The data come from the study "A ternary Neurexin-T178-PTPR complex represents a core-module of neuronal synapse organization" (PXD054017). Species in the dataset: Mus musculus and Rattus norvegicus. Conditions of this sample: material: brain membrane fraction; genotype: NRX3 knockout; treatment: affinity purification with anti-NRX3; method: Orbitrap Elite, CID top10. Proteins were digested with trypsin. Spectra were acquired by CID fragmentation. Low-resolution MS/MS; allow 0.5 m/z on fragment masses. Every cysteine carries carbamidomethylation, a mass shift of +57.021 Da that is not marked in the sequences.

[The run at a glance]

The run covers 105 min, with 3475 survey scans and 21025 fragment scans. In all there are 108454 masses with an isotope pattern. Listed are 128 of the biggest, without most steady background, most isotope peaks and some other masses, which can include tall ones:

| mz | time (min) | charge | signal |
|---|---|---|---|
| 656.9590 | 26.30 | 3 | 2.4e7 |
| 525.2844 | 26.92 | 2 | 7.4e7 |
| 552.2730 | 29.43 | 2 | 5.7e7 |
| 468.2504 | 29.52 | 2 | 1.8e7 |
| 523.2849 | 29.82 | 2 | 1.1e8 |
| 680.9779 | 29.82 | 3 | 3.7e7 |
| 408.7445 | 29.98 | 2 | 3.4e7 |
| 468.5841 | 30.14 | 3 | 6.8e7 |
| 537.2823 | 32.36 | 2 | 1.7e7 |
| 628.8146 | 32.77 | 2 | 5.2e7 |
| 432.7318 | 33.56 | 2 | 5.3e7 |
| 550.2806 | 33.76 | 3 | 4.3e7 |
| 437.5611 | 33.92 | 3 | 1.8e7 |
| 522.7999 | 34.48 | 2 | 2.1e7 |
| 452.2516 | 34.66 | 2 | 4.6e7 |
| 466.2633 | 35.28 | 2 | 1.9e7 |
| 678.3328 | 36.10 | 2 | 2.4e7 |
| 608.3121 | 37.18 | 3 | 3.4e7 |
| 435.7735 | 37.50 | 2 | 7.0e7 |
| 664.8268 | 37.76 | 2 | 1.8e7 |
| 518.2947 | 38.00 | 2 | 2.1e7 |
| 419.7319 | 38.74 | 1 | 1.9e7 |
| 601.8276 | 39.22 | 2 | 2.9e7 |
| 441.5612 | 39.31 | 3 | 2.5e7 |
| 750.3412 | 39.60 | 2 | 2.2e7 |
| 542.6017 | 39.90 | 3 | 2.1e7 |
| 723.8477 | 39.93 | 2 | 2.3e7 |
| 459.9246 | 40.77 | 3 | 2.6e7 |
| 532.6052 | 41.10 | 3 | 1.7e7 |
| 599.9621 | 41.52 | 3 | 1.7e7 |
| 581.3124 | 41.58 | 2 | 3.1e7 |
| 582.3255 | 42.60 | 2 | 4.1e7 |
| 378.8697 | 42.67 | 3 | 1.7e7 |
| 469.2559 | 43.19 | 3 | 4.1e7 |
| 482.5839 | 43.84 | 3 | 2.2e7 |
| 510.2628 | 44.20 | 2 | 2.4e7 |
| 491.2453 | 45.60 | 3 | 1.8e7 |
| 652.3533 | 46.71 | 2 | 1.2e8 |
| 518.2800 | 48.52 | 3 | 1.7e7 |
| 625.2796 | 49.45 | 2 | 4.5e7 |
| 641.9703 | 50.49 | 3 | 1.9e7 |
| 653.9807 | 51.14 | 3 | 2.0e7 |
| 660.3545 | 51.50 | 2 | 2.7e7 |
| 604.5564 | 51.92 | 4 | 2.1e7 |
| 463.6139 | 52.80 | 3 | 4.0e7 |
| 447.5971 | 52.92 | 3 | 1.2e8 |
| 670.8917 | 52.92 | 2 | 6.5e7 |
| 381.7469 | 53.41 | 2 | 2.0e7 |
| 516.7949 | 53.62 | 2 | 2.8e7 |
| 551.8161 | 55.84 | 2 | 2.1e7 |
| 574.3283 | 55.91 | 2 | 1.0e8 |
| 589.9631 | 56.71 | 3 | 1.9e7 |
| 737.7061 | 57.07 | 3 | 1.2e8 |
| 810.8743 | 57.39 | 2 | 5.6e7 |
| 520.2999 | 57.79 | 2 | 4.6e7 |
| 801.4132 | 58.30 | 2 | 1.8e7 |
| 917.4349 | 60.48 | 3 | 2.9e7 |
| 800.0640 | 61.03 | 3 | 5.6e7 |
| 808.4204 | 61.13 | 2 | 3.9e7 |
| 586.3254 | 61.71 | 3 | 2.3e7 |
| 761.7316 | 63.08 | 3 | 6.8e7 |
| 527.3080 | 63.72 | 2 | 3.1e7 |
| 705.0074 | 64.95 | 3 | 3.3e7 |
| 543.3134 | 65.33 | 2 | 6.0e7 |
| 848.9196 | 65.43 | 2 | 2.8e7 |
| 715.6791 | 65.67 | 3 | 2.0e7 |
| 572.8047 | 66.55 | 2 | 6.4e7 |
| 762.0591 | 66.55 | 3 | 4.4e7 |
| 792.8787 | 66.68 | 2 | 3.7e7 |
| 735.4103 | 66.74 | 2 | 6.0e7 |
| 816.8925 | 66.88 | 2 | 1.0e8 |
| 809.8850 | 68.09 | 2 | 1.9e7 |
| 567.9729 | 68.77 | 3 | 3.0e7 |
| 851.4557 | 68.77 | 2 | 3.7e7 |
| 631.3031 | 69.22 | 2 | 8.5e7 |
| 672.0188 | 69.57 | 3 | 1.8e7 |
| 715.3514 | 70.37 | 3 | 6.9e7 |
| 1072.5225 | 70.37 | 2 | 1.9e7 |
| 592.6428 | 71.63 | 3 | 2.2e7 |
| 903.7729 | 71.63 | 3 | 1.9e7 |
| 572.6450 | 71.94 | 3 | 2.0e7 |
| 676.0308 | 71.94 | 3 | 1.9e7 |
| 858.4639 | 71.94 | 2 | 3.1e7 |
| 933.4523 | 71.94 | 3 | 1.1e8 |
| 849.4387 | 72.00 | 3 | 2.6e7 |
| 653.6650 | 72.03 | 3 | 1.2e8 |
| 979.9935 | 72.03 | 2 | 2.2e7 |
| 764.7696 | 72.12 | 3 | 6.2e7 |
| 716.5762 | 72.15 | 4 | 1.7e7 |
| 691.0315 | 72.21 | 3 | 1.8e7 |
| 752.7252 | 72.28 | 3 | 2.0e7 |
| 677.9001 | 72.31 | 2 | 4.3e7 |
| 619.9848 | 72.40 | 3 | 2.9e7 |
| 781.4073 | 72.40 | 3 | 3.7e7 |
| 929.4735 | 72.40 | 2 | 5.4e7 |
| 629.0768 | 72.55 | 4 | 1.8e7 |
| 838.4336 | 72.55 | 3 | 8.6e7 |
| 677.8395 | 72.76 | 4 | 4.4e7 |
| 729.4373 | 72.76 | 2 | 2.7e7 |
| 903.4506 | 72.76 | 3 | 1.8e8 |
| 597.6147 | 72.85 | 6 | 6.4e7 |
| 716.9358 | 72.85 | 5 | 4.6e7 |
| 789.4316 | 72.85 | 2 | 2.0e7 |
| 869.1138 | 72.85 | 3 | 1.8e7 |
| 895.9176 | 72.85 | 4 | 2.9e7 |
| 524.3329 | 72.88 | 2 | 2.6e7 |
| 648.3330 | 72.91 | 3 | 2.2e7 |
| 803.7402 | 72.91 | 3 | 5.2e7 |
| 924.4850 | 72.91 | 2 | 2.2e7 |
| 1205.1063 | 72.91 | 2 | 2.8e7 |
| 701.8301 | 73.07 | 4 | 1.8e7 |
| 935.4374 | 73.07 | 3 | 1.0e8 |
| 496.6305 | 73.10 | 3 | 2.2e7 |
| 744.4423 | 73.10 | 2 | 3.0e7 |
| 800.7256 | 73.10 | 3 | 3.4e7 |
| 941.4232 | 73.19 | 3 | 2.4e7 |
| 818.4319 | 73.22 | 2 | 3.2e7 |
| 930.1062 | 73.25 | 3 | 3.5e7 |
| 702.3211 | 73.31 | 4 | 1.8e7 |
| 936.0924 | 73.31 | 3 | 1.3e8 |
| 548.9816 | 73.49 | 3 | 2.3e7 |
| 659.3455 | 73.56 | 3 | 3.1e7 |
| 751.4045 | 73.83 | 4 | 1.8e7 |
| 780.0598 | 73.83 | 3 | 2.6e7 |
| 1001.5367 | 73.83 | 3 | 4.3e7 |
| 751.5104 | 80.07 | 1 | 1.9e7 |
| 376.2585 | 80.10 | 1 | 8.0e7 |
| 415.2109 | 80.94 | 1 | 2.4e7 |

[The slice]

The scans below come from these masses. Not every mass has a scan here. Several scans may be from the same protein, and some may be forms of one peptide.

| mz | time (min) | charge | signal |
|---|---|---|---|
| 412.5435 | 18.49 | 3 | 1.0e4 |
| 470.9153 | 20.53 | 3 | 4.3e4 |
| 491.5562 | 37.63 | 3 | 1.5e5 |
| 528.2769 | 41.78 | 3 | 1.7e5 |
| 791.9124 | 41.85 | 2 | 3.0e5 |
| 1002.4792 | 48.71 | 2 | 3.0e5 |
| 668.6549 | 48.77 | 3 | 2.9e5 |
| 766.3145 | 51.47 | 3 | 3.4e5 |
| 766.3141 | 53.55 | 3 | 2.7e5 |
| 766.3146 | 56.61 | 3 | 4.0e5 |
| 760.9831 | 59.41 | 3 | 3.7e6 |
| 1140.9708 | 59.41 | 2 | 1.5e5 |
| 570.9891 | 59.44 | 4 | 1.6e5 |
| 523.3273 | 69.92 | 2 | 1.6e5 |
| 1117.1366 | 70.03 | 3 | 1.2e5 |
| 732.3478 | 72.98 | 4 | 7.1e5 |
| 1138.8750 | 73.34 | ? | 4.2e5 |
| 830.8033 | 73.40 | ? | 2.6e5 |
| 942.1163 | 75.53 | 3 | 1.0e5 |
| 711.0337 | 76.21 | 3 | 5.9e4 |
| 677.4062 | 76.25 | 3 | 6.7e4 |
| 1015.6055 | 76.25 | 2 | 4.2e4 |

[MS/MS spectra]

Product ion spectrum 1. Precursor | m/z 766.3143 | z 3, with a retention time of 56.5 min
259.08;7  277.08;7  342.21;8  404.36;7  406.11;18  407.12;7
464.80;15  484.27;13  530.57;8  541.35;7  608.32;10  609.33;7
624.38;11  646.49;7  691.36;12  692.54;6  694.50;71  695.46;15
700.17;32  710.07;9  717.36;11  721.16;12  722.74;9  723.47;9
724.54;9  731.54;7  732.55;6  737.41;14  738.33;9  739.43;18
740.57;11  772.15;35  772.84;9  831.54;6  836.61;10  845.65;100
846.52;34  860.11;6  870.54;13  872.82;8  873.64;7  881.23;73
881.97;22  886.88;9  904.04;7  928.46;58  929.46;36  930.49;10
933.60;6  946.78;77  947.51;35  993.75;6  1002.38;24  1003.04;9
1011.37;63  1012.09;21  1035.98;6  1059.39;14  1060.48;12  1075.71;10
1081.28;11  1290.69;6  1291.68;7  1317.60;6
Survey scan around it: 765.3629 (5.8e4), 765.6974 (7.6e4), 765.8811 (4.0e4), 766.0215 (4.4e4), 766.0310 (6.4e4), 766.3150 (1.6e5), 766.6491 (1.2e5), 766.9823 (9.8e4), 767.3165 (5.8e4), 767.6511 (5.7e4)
Shortlist:
1. M(ox)EEMAFPQEEMPNFEEHR [near certain, 99%]
From: Metal transporter CNNM1 (Cnnm1, Q0GA42, Mus musculus)
Fragment matches: 717.36 y5; 831.54 y6 +N; 928.46 y7 +P; 464.80 y7^2+; 1059.39 y8 +M; 530.57 y8^2+; 1317.60 y10 +EE; 723.47 y11^2+ +Q; 772.15 y12^2+ +P; 845.65 y13^2+ +F; 881.23 y14^2+ +A; 946.78 y15^2+ +M; 1011.37 y16^2+ +E; 1075.71 y17^2+ +E; 277.08 b2 +M(ox)E; 406.11 b3 +E; 608.32 b5 +MA; 259.08 b2-18; 407.12 b3 isotope; 929.46 y7 isotope; 1060.48 y8 isotope

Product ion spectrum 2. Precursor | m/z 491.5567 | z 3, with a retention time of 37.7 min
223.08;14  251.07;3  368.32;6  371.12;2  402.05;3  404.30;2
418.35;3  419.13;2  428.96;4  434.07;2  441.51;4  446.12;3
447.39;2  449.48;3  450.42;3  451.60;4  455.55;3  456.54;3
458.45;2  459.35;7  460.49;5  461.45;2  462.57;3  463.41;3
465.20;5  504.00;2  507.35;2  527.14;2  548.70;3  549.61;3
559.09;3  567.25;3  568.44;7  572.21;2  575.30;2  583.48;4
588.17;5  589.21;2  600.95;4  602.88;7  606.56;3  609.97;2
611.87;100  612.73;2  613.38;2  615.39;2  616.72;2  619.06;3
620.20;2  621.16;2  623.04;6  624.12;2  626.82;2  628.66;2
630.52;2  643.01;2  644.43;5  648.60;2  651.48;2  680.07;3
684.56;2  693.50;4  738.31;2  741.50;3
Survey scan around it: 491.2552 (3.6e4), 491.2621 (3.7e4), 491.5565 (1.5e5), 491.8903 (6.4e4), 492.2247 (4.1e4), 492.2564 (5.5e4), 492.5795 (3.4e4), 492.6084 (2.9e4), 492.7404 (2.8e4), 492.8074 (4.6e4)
Shortlist:
1. SYSERDFEFHR [near certain, 99%]
From: Anion exchange protein 3 (Slc4a3, P16283, Mus musculus)
Fragment matches: 588.17 y4; 611.87 y9^2+; 251.07 b2 +SY; 738.31 b6; 223.08 a2; 589.21 y4 isotope

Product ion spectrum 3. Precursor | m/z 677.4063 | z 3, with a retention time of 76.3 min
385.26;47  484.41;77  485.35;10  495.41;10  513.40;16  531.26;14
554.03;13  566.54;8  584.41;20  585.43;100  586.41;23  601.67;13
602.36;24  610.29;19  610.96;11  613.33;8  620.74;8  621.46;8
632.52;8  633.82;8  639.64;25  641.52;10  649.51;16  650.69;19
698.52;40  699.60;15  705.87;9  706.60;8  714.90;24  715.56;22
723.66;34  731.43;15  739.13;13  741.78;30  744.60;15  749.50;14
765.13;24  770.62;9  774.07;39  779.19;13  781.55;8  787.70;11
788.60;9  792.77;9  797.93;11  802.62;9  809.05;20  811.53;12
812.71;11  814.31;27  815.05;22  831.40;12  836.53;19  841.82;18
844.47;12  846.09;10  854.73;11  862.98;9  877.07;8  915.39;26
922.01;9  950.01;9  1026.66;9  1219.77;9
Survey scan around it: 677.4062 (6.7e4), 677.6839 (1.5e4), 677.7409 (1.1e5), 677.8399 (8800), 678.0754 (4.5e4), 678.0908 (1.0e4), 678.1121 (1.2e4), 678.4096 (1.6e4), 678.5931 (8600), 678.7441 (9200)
Shortlist:
1. STAASLAFPFLLLLTVPLR [near certain, 99%]
From: Anion exchange protein 3 (Slc4a3, P16283, Mus musculus) (or a close relative)
Fragment matches: 385.26 y3 +PLR; 484.41 y4 +V; 585.43 y5 +T; 698.52 y6 +L; 811.53 y7 +L; 641.52 y11^2+; 531.26 b6; 602.36 b7 +A; 749.50 b8 +F; 554.03 b11^2+ +PFL; 1219.77 b12 +L; 723.66 b14^2+ +LL; 774.07 b15^2+ +T; 731.43 b8-18; 765.13 b15-18^2+; 485.35 y4 isotope; 586.41 y5 isotope; 699.60 y6 isotope

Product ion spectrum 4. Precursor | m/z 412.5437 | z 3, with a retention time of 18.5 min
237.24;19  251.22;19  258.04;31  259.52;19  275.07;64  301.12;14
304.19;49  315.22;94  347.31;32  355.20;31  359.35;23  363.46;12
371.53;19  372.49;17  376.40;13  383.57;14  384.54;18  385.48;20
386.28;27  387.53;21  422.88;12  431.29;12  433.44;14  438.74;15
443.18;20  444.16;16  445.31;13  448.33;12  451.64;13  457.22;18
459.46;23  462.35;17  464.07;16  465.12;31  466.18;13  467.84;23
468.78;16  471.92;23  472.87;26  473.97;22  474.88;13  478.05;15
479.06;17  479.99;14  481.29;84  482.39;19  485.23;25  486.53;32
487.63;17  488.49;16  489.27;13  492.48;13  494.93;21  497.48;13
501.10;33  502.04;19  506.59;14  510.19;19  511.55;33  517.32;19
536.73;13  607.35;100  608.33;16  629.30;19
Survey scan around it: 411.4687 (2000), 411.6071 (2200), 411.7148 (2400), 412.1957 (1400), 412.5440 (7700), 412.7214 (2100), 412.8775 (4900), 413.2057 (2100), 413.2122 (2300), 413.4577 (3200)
Shortlist:
1. HHPEQPYVTK [near certain, 99%]
From: Anion exchange protein 3 (Slc4a3, P16283, Mus musculus)
Fragment matches: 347.31 y3 +VTK; 510.19 y4 +Y; 607.35 y5 +P; 304.19 y5^2+; 481.29 y8^2+ +PEQ; 275.07 b2 +HH; 501.10 b4 +PE; 629.30 b5 +Q; 315.22 b5^2+; 494.93 b8^2+ +PYV; 608.33 y5 isotope

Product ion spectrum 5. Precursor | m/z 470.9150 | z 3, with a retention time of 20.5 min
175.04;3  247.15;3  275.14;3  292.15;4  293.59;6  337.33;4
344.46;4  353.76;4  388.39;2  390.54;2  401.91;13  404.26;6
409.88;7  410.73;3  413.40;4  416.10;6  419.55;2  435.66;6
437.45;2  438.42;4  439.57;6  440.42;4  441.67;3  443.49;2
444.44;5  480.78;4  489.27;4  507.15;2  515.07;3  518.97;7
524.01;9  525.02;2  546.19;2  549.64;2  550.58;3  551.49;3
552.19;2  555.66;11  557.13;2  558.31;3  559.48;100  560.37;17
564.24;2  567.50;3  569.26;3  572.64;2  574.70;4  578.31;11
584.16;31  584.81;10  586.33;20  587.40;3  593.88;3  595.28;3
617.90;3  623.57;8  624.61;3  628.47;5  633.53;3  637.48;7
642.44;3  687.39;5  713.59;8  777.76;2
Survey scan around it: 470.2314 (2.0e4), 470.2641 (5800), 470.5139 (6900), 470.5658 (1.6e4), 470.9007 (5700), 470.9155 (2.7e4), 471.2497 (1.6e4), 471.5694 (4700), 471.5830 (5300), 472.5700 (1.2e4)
Shortlist:
1. HSIEKETPTNVR [near certain, 99%]
From: Protein spire homolog 1 (Spire1, Q52KF3, Mus musculus)
Fragment matches: 175.04 y1 +R; 388.39 y3 +NV; 489.27 y4 +T; 586.33 y5 +P; 687.39 y6 +T; 595.28 b5; 584.81 y10-18^2+; 578.31 b5-17; 587.40 y5 isotope

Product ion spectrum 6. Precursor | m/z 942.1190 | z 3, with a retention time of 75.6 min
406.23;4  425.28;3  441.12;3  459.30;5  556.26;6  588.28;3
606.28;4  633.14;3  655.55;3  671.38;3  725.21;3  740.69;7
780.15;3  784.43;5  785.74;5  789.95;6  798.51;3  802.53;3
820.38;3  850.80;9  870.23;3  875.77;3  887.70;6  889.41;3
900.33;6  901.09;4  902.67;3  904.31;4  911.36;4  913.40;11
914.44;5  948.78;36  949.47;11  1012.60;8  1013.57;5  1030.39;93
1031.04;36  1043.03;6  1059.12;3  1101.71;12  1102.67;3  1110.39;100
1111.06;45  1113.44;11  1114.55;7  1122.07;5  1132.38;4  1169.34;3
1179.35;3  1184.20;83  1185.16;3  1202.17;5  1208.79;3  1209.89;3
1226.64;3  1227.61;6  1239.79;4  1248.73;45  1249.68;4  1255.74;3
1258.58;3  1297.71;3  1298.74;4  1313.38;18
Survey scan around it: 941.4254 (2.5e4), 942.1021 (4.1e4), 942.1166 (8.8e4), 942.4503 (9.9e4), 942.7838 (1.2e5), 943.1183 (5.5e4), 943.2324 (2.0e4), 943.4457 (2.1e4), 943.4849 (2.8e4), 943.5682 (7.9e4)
Shortlist:
1. SLEEFCYPVECLALTVEEVMHIR [near certain, 99%]
From: Protein spire homolog 1 (Spire1, Q52KF3, Mus musculus)
Fragment matches: 425.28 y3 +HIR; 556.26 y4 +M; 784.43 y6 +EV; 913.40 y7 +E; 1113.44 y9 +TV; 1226.64 y10 +L; 1297.71 y11 +A; 850.80 y14^2+ +ECL; 948.78 y16^2+ +PV; 1030.39 y17^2+ +Y; 1110.39 y18^2+ +C; 459.30 b4; 606.28 b5 +F; 441.12 b4-18; 588.28 b5-18; 911.36 b7-18; 914.44 y7 isotope; 1114.55 y9 isotope

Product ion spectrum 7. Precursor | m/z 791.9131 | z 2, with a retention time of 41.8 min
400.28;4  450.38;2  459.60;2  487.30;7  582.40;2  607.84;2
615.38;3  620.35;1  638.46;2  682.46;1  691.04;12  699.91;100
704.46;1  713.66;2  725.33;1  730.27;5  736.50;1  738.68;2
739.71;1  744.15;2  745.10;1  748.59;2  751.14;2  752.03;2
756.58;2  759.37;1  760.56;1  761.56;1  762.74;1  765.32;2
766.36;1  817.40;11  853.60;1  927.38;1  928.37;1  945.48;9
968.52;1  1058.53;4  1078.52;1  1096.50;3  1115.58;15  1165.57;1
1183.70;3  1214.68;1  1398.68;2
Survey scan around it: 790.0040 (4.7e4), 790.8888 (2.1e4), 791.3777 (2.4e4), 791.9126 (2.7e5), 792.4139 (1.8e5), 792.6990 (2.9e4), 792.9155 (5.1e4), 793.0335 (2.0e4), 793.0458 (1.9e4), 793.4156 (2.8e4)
Shortlist:
1. ALPSVGLQSDQSPQR [near certain, 99%]
From: Anion exchange protein 3 (Slc4a3, P16283, Mus musculus)
Fragment matches: 400.28 y3 +PQR; 487.30 y4 +S; 615.38 y5 +Q; 730.27 y6 +D; 817.40 y7 +S; 945.48 y8 +Q; 1058.53 y9 +L; 1115.58 y10 +G; 699.91 y13^2+ +PSV; 638.46 b7; 968.52 b10 +QSD; 1096.50 b11 +Q; 1183.70 b12 +S; 691.04 y13-18^2+; 748.59 b8-18

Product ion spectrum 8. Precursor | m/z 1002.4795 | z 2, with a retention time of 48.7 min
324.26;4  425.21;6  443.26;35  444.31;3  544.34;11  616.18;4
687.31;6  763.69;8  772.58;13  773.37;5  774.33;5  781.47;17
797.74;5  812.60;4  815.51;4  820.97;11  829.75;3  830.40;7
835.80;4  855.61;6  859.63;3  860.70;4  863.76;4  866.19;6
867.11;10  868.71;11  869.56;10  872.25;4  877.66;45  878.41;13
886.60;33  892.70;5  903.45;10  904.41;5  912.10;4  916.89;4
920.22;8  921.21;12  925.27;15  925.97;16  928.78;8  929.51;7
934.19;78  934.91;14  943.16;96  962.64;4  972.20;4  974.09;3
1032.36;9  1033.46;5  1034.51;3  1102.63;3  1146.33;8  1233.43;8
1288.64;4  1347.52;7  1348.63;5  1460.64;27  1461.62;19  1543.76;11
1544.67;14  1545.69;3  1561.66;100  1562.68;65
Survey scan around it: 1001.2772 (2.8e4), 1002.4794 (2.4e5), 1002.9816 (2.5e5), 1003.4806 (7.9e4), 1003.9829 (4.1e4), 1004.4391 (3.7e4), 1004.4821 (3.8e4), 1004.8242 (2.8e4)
Shortlist:
1. SADGERASEENSNLTPLIT [near certain, 99%]
From: Metal transporter CNNM1 (Cnnm1, Q0GA42, Mus musculus)
Fragment matches: 443.26 y4; 544.34 y5 +T; 616.18 b6; 687.31 b7 +A; 774.33 b8 +S; 903.45 b9 +E; 1032.36 b10 +E; 1146.33 b11 +N; 1233.43 b12 +S; 1347.52 b13 +N; 1460.64 b14 +L; 1561.66 b15 +T; 781.47 b15^2+; 886.60 b17^2+ +PL; 943.16 b18^2+ +I; 425.21 y4-18; 1543.76 b15-18; 820.97 b16-18^2+; 1544.67 b15-17 or y14; 444.31 y4 isotope; 904.41 b9 isotope; 1033.46 b10 isotope; 1348.63 b13 isotope; 1461.62 b14 isotope; 1562.68 b15 isotope

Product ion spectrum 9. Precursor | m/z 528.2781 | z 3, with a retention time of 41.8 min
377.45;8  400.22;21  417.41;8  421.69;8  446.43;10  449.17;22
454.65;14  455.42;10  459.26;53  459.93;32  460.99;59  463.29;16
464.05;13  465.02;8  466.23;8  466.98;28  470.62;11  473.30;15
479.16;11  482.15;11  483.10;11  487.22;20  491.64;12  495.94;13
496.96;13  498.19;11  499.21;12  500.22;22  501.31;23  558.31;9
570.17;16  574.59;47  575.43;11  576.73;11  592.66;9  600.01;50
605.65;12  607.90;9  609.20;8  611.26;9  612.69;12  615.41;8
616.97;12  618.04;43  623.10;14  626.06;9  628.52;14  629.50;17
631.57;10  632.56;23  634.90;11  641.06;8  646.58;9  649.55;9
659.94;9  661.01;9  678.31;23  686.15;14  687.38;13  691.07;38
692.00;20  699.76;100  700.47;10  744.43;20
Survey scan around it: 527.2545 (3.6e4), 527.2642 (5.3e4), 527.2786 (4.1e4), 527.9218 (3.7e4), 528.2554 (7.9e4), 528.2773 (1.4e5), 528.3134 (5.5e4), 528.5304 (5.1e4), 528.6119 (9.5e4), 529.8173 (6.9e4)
The same neutral mass as scan 7, in a different charge state and at about the same time. Recurring here: that scan's y3, y4, y5 and y13^2+.
Shortlist:
1. ALPSVGLQSDQSPQR [very likely, 95%]
From: Anion exchange protein 3 (Slc4a3, P16283, Mus musculus)
Fragment matches: 400.22 y3 +PQR; 487.22 y4 +S; 615.41 y5 +Q; 473.30 y8^2+ +QSD; 558.31 y10^2+ +GL; 607.90 y11^2+ +V; 699.76 y13^2+ +PS; 641.06 b13^2+

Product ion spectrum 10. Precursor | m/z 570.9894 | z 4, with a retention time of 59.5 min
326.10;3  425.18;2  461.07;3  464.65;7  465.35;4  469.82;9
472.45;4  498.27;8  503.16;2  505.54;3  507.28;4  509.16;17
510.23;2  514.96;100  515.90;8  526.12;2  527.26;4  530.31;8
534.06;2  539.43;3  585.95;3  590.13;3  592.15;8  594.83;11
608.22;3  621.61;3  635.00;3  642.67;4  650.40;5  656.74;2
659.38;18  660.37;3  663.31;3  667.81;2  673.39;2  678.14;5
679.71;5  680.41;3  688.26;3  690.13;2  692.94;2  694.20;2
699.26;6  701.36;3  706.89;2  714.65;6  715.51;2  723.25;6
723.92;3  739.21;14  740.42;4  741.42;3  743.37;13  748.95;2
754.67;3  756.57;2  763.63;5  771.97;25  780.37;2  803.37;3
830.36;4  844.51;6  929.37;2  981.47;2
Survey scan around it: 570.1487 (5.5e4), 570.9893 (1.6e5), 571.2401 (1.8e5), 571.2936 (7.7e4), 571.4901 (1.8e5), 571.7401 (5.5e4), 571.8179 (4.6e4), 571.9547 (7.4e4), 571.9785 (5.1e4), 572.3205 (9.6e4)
Shortlist:
1. MEEMAFPQEEMPNFEEHR [very likely, 90%]
From: Metal transporter CNNM1 (Cnnm1, Q0GA42, Mus musculus)
Fragment matches: 594.83 y9^2+; 659.38 y10^2+ +E; 771.97 y12^2+ +PQ; 514.96 y12^3+; 592.15 b5; 739.21 b6 +F; 509.16 y12-18^3+

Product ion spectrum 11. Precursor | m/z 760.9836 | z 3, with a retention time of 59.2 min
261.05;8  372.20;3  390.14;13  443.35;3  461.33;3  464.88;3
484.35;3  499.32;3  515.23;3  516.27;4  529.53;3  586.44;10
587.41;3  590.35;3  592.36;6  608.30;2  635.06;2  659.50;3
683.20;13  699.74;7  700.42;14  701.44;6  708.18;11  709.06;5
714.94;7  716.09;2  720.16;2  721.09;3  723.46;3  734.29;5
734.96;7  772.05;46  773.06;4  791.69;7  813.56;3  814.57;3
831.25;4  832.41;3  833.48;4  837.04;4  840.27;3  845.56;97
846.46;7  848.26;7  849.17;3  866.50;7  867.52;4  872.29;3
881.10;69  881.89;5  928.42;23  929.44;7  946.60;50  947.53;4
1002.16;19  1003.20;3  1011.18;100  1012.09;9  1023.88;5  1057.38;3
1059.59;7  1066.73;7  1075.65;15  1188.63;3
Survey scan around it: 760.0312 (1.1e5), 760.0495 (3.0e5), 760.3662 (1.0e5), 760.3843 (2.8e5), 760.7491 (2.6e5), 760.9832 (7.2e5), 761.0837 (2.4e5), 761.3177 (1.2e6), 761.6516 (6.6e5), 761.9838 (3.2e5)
The same neutral mass as scan 10, in a different charge state and at about the same time. Recurring here: scan 10's b5, y10^2+ and y12^2+.
Shortlist:
1. MEEMAFPQEEMPNFEEHR [near certain, 99%]
From: Metal transporter CNNM1 (Cnnm1, Q0GA42, Mus musculus)
Fragment matches: 831.25 y6; 928.42 y7 +P; 1059.59 y8 +M; 1188.63 y9 +E; 659.50 y10^2+ +E; 723.46 y11^2+ +Q; 772.05 y12^2+ +P; 845.56 y13^2+ +F; 881.10 y14^2+ +A; 946.60 y15^2+ +M; 1011.18 y16^2+ +E; 1075.65 y17^2+ +E; 261.05 b2 +ME; 390.14 b3 +E; 592.36 b5 +MA; 700.42 y5-17; 1002.16 y16-18^2+; 372.20 b3-18; 701.44 y5-17 isotope; 929.44 y7 isotope

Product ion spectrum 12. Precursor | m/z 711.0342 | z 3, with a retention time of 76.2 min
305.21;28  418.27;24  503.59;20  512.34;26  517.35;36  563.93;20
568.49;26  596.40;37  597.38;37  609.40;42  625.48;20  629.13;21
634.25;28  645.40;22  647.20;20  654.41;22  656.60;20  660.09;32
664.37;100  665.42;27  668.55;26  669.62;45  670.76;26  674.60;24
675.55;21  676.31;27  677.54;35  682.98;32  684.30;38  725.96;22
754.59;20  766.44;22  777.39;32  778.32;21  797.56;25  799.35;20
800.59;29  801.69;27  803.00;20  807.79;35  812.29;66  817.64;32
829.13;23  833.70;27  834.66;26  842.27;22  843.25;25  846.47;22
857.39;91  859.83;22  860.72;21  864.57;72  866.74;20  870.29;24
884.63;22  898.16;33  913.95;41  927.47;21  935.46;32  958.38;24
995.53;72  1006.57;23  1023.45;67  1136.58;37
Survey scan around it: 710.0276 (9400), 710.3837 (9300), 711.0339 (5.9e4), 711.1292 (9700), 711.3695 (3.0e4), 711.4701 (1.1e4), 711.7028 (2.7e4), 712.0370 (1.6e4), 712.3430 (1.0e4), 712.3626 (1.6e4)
Shortlist:
1. YNFDNLGQALMSLFVLASK [near certain, 99%]
From: Voltage-dependent T-type calcium channel subunit alpha-1G (Cacna1g, O54898, Rattus norvegicus) (or a close relative)
Fragment matches: 305.21 y3 +ASK; 418.27 y4 +L; 517.35 y5 +V; 664.37 y6 +F; 777.39 y7 +L; 864.57 y8 +S; 995.53 y9 +M; 654.41 y12^2+ +QAL; 682.98 y13^2+ +G; 927.47 y17^2+; 1023.45 b9; 512.34 b9^2+; 1136.58 b10 +L; 634.25 b11^2+ +M; 807.79 b14^2+ +SLF; 857.39 b15^2+ +V; 913.95 b16^2+ +L; 846.47 y8-18; 625.48 b11-18^2+; 665.42 y6 isotope

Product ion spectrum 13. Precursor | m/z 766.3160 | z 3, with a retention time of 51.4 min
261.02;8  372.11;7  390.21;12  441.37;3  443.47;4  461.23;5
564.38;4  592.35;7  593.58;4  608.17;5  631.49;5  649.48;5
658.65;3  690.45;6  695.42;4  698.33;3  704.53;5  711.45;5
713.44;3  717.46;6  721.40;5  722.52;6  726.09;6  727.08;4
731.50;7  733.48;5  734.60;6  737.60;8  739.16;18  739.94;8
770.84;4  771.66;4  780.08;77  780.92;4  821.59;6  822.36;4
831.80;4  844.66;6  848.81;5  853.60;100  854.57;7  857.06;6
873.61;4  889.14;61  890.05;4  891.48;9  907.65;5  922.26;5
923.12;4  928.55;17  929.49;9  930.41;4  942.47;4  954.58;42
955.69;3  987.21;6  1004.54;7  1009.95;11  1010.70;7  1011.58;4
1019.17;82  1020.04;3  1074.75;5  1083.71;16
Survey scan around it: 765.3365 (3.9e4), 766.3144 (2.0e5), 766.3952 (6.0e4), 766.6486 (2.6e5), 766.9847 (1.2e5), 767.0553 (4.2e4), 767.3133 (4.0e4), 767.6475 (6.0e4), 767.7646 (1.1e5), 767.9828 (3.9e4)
Relative to scan 11, this peptide measures about 16.00 Da heavier. Recurring here: that scan's b3, b5 and y7. Moved by the same mass, divided by the ion's charge: scan 11's y11^2+ to 731.50, y12^2+ to 780.08, y13^2+ to 853.60, y14^2+ to 889.14, y15^2+ to 954.58.
Shortlist:
1. MEEMAFPQEEM(ox)PNFEEHR [near certain, 99%]
From: Metal transporter CNNM1 (Cnnm1, Q0GA42, Mus musculus)
Fragment matches: 441.37 y3 +EHR; 717.46 y5 +FE; 928.55 y7 +PN; 731.50 y11^2+; 780.08 y12^2+ +P; 853.60 y13^2+ +F; 889.14 y14^2+ +A; 954.58 y15^2+ +M; 1019.17 y16^2+ +E; 1083.71 y17^2+ +E; 390.21 b3 +MEE; 592.35 b5 +MA; 739.16 b6 +F; 1009.95 y16-18^2+; 929.49 y7 isotope

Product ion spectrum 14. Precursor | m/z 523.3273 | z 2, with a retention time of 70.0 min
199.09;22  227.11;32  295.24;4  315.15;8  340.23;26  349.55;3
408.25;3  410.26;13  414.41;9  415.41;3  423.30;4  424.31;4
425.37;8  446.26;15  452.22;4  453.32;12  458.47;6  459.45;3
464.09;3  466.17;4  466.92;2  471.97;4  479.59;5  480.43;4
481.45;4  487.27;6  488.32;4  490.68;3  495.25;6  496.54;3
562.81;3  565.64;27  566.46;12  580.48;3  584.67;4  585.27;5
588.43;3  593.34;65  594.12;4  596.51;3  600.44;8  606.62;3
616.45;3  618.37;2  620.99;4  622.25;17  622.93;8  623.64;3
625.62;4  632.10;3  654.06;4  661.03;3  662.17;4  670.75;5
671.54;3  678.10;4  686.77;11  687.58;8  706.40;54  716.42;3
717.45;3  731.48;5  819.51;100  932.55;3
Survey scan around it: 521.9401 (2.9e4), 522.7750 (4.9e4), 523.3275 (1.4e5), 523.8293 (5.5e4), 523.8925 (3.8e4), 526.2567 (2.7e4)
Shortlist:
1. LLLIFMPAK [near certain, 99%]
From: Anion exchange protein 3 (Slc4a3, P16283, Mus musculus)
Fragment matches: 315.15 y3 +PAK; 446.26 y4 +M; 593.34 y5 +F; 706.40 y6 +I; 819.51 y7 +L; 410.26 y7^2+; 932.55 y8 +L; 227.11 b2 +LL; 340.23 b3 +L; 453.32 b4 +I; 600.44 b5 +F; 731.48 b6 +M; 199.09 a2; 425.37 a4

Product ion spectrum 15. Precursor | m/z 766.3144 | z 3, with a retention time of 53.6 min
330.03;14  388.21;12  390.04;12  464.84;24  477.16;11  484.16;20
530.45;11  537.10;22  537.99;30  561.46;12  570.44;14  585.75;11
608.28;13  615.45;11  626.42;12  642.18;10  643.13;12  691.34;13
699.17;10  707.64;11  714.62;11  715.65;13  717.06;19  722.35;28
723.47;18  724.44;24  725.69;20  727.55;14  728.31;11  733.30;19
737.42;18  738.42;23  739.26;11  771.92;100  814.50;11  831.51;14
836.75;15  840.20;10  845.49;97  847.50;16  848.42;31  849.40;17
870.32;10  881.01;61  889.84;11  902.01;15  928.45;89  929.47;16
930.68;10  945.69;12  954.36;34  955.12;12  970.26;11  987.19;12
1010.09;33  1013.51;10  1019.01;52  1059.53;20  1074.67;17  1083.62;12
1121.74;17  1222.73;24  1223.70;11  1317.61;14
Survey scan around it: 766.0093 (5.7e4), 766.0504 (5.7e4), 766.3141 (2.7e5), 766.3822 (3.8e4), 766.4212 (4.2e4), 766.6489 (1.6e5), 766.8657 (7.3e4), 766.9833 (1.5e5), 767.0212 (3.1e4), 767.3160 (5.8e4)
The same precursor as scan 1, but 3 min earlier. A modification may sit on another residue here, which would move the fragments between the two sites. Recurring here: that scan's y7, y7^2+, y8, y8^2+, y10, y12^2+, y13^2+ and y14^2+.
Shortlist:
1. MEEM(ox)AFPQEEMPNFEEHR [near certain, 99%]
From: Metal transporter CNNM1 (Cnnm1, Q0GA42, Mus musculus)
Fragment matches: 570.44 y4; 831.51 y6 +NF; 928.45 y7 +P; 464.84 y7^2+; 1059.53 y8 +M; 530.45 y8^2+; 1317.61 y10 +EE; 771.92 y12^2+ +PQ; 845.49 y13^2+ +F; 881.01 y14^2+ +A; 954.36 y15^2+ +M(ox); 1019.01 y16^2+ +E; 1083.62 y17^2+ +E; 390.04 b3 +MEE; 537.10 b4 +M(ox); 608.28 b5 +A; 1010.09 y16-18^2+; 929.47 y7 isotope

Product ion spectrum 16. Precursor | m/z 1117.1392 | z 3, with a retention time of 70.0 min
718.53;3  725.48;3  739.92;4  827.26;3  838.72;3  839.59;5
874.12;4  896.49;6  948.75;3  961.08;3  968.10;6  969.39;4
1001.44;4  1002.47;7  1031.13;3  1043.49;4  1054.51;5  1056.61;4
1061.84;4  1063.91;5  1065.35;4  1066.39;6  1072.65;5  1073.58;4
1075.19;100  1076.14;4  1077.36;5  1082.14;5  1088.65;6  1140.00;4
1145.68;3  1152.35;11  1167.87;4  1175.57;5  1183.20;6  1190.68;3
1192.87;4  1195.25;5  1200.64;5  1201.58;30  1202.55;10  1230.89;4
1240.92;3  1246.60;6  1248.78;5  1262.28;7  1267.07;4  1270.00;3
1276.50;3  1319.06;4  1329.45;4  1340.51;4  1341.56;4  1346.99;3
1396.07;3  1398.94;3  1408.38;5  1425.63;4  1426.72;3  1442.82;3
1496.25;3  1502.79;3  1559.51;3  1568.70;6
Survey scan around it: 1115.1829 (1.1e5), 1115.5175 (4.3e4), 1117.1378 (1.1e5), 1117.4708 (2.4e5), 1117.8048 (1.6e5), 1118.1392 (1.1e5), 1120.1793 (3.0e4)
Shortlist:
1. ELQALDSEDAEPNFDEDGQDEYNELHMPV [very likely, 90%]
From: Anion exchange protein 3 (Slc4a3, P16283, Mus musculus)
Fragment matches: 725.48 y6; 1002.47 y8 +YN; 1246.60 y10 +DE; 1075.19 y18^2+; 1001.44 b9; 1072.65 b10 +A; 1201.58 b11 +E; 1054.51 b10-18; 1073.58 b10 isotope; 1202.55 b11 isotope

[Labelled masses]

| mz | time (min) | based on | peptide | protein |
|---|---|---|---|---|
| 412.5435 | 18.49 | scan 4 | HHPEQPYVTK | Slc4a3 |
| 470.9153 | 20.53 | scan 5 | HSIEKETPTNVR | Spire1 |
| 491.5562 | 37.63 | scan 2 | SYSERDFEFHR | Slc4a3 |
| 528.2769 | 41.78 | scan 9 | ALPSVGLQSDQSPQR | Slc4a3 |
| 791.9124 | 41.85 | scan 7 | ALPSVGLQSDQSPQR | Slc4a3 |
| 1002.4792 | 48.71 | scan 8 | SADGERASEENSNLTPLIT | Cnnm1 |
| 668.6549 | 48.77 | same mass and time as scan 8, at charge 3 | SADGERASEENSNLTPLIT | Cnnm1 |
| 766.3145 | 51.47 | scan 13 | MEEMAFPQEEM(ox)PNFEEHR | Cnnm1 |
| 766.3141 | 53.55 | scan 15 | MEEM(ox)AFPQEEMPNFEEHR | Cnnm1 |
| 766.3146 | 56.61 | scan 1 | M(ox)EEMAFPQEEMPNFEEHR | Cnnm1 |
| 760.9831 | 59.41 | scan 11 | MEEMAFPQEEMPNFEEHR | Cnnm1 |
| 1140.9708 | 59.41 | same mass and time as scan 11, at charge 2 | MEEMAFPQEEMPNFEEHR | Cnnm1 |
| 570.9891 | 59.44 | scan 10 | MEEMAFPQEEMPNFEEHR | Cnnm1 |
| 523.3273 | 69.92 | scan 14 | LLLIFMPAK | Slc4a3 |
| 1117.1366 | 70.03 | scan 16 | ELQALDSEDAEPNFDEDGQDEYNELHMPV | Slc4a3 |
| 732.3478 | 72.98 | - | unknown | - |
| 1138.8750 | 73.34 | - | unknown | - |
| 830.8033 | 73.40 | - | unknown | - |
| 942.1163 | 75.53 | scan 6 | SLEEFCYPVECLALTVEEVMHIR | Spire1 |
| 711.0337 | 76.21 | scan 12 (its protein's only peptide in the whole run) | YNFDNLGQALMSLFVLASK | Cacna1g (or a close relative) (rests on one peptide) |
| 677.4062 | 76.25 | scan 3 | STAASLAFPFLLLLTVPLR | Slc4a3 (or a close relative) |
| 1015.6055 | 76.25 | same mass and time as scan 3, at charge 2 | STAASLAFPFLLLLTVPLR | Slc4a3 (or a close relative) |

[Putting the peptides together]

- Scans 1, 8, 10, 11, 13 and 15: 2 peptides of Metal transporter CNNM1 (Cnnm1, Q0GA42, Mus musculus). These scans cover residues 859-876 and 933-951 of its 951 residues.
- Scans 2, 3, 4, 7, 9, 14 and 16: 6 peptides of Anion exchange protein 3 (Slc4a3, P16283, Mus musculus). These scans cover residues 65-75, 187-201, 1126-1144, 1169-1187 and 1199-1227 of its 1227 residues. 1 of the peptides could also come from a close relative.
- Scans 5 and 6: 2 peptides of Protein spire homolog 1 (Spire1, Q52KF3, Mus musculus). These scans cover residues 364-375 and 387-409 of its 598 residues.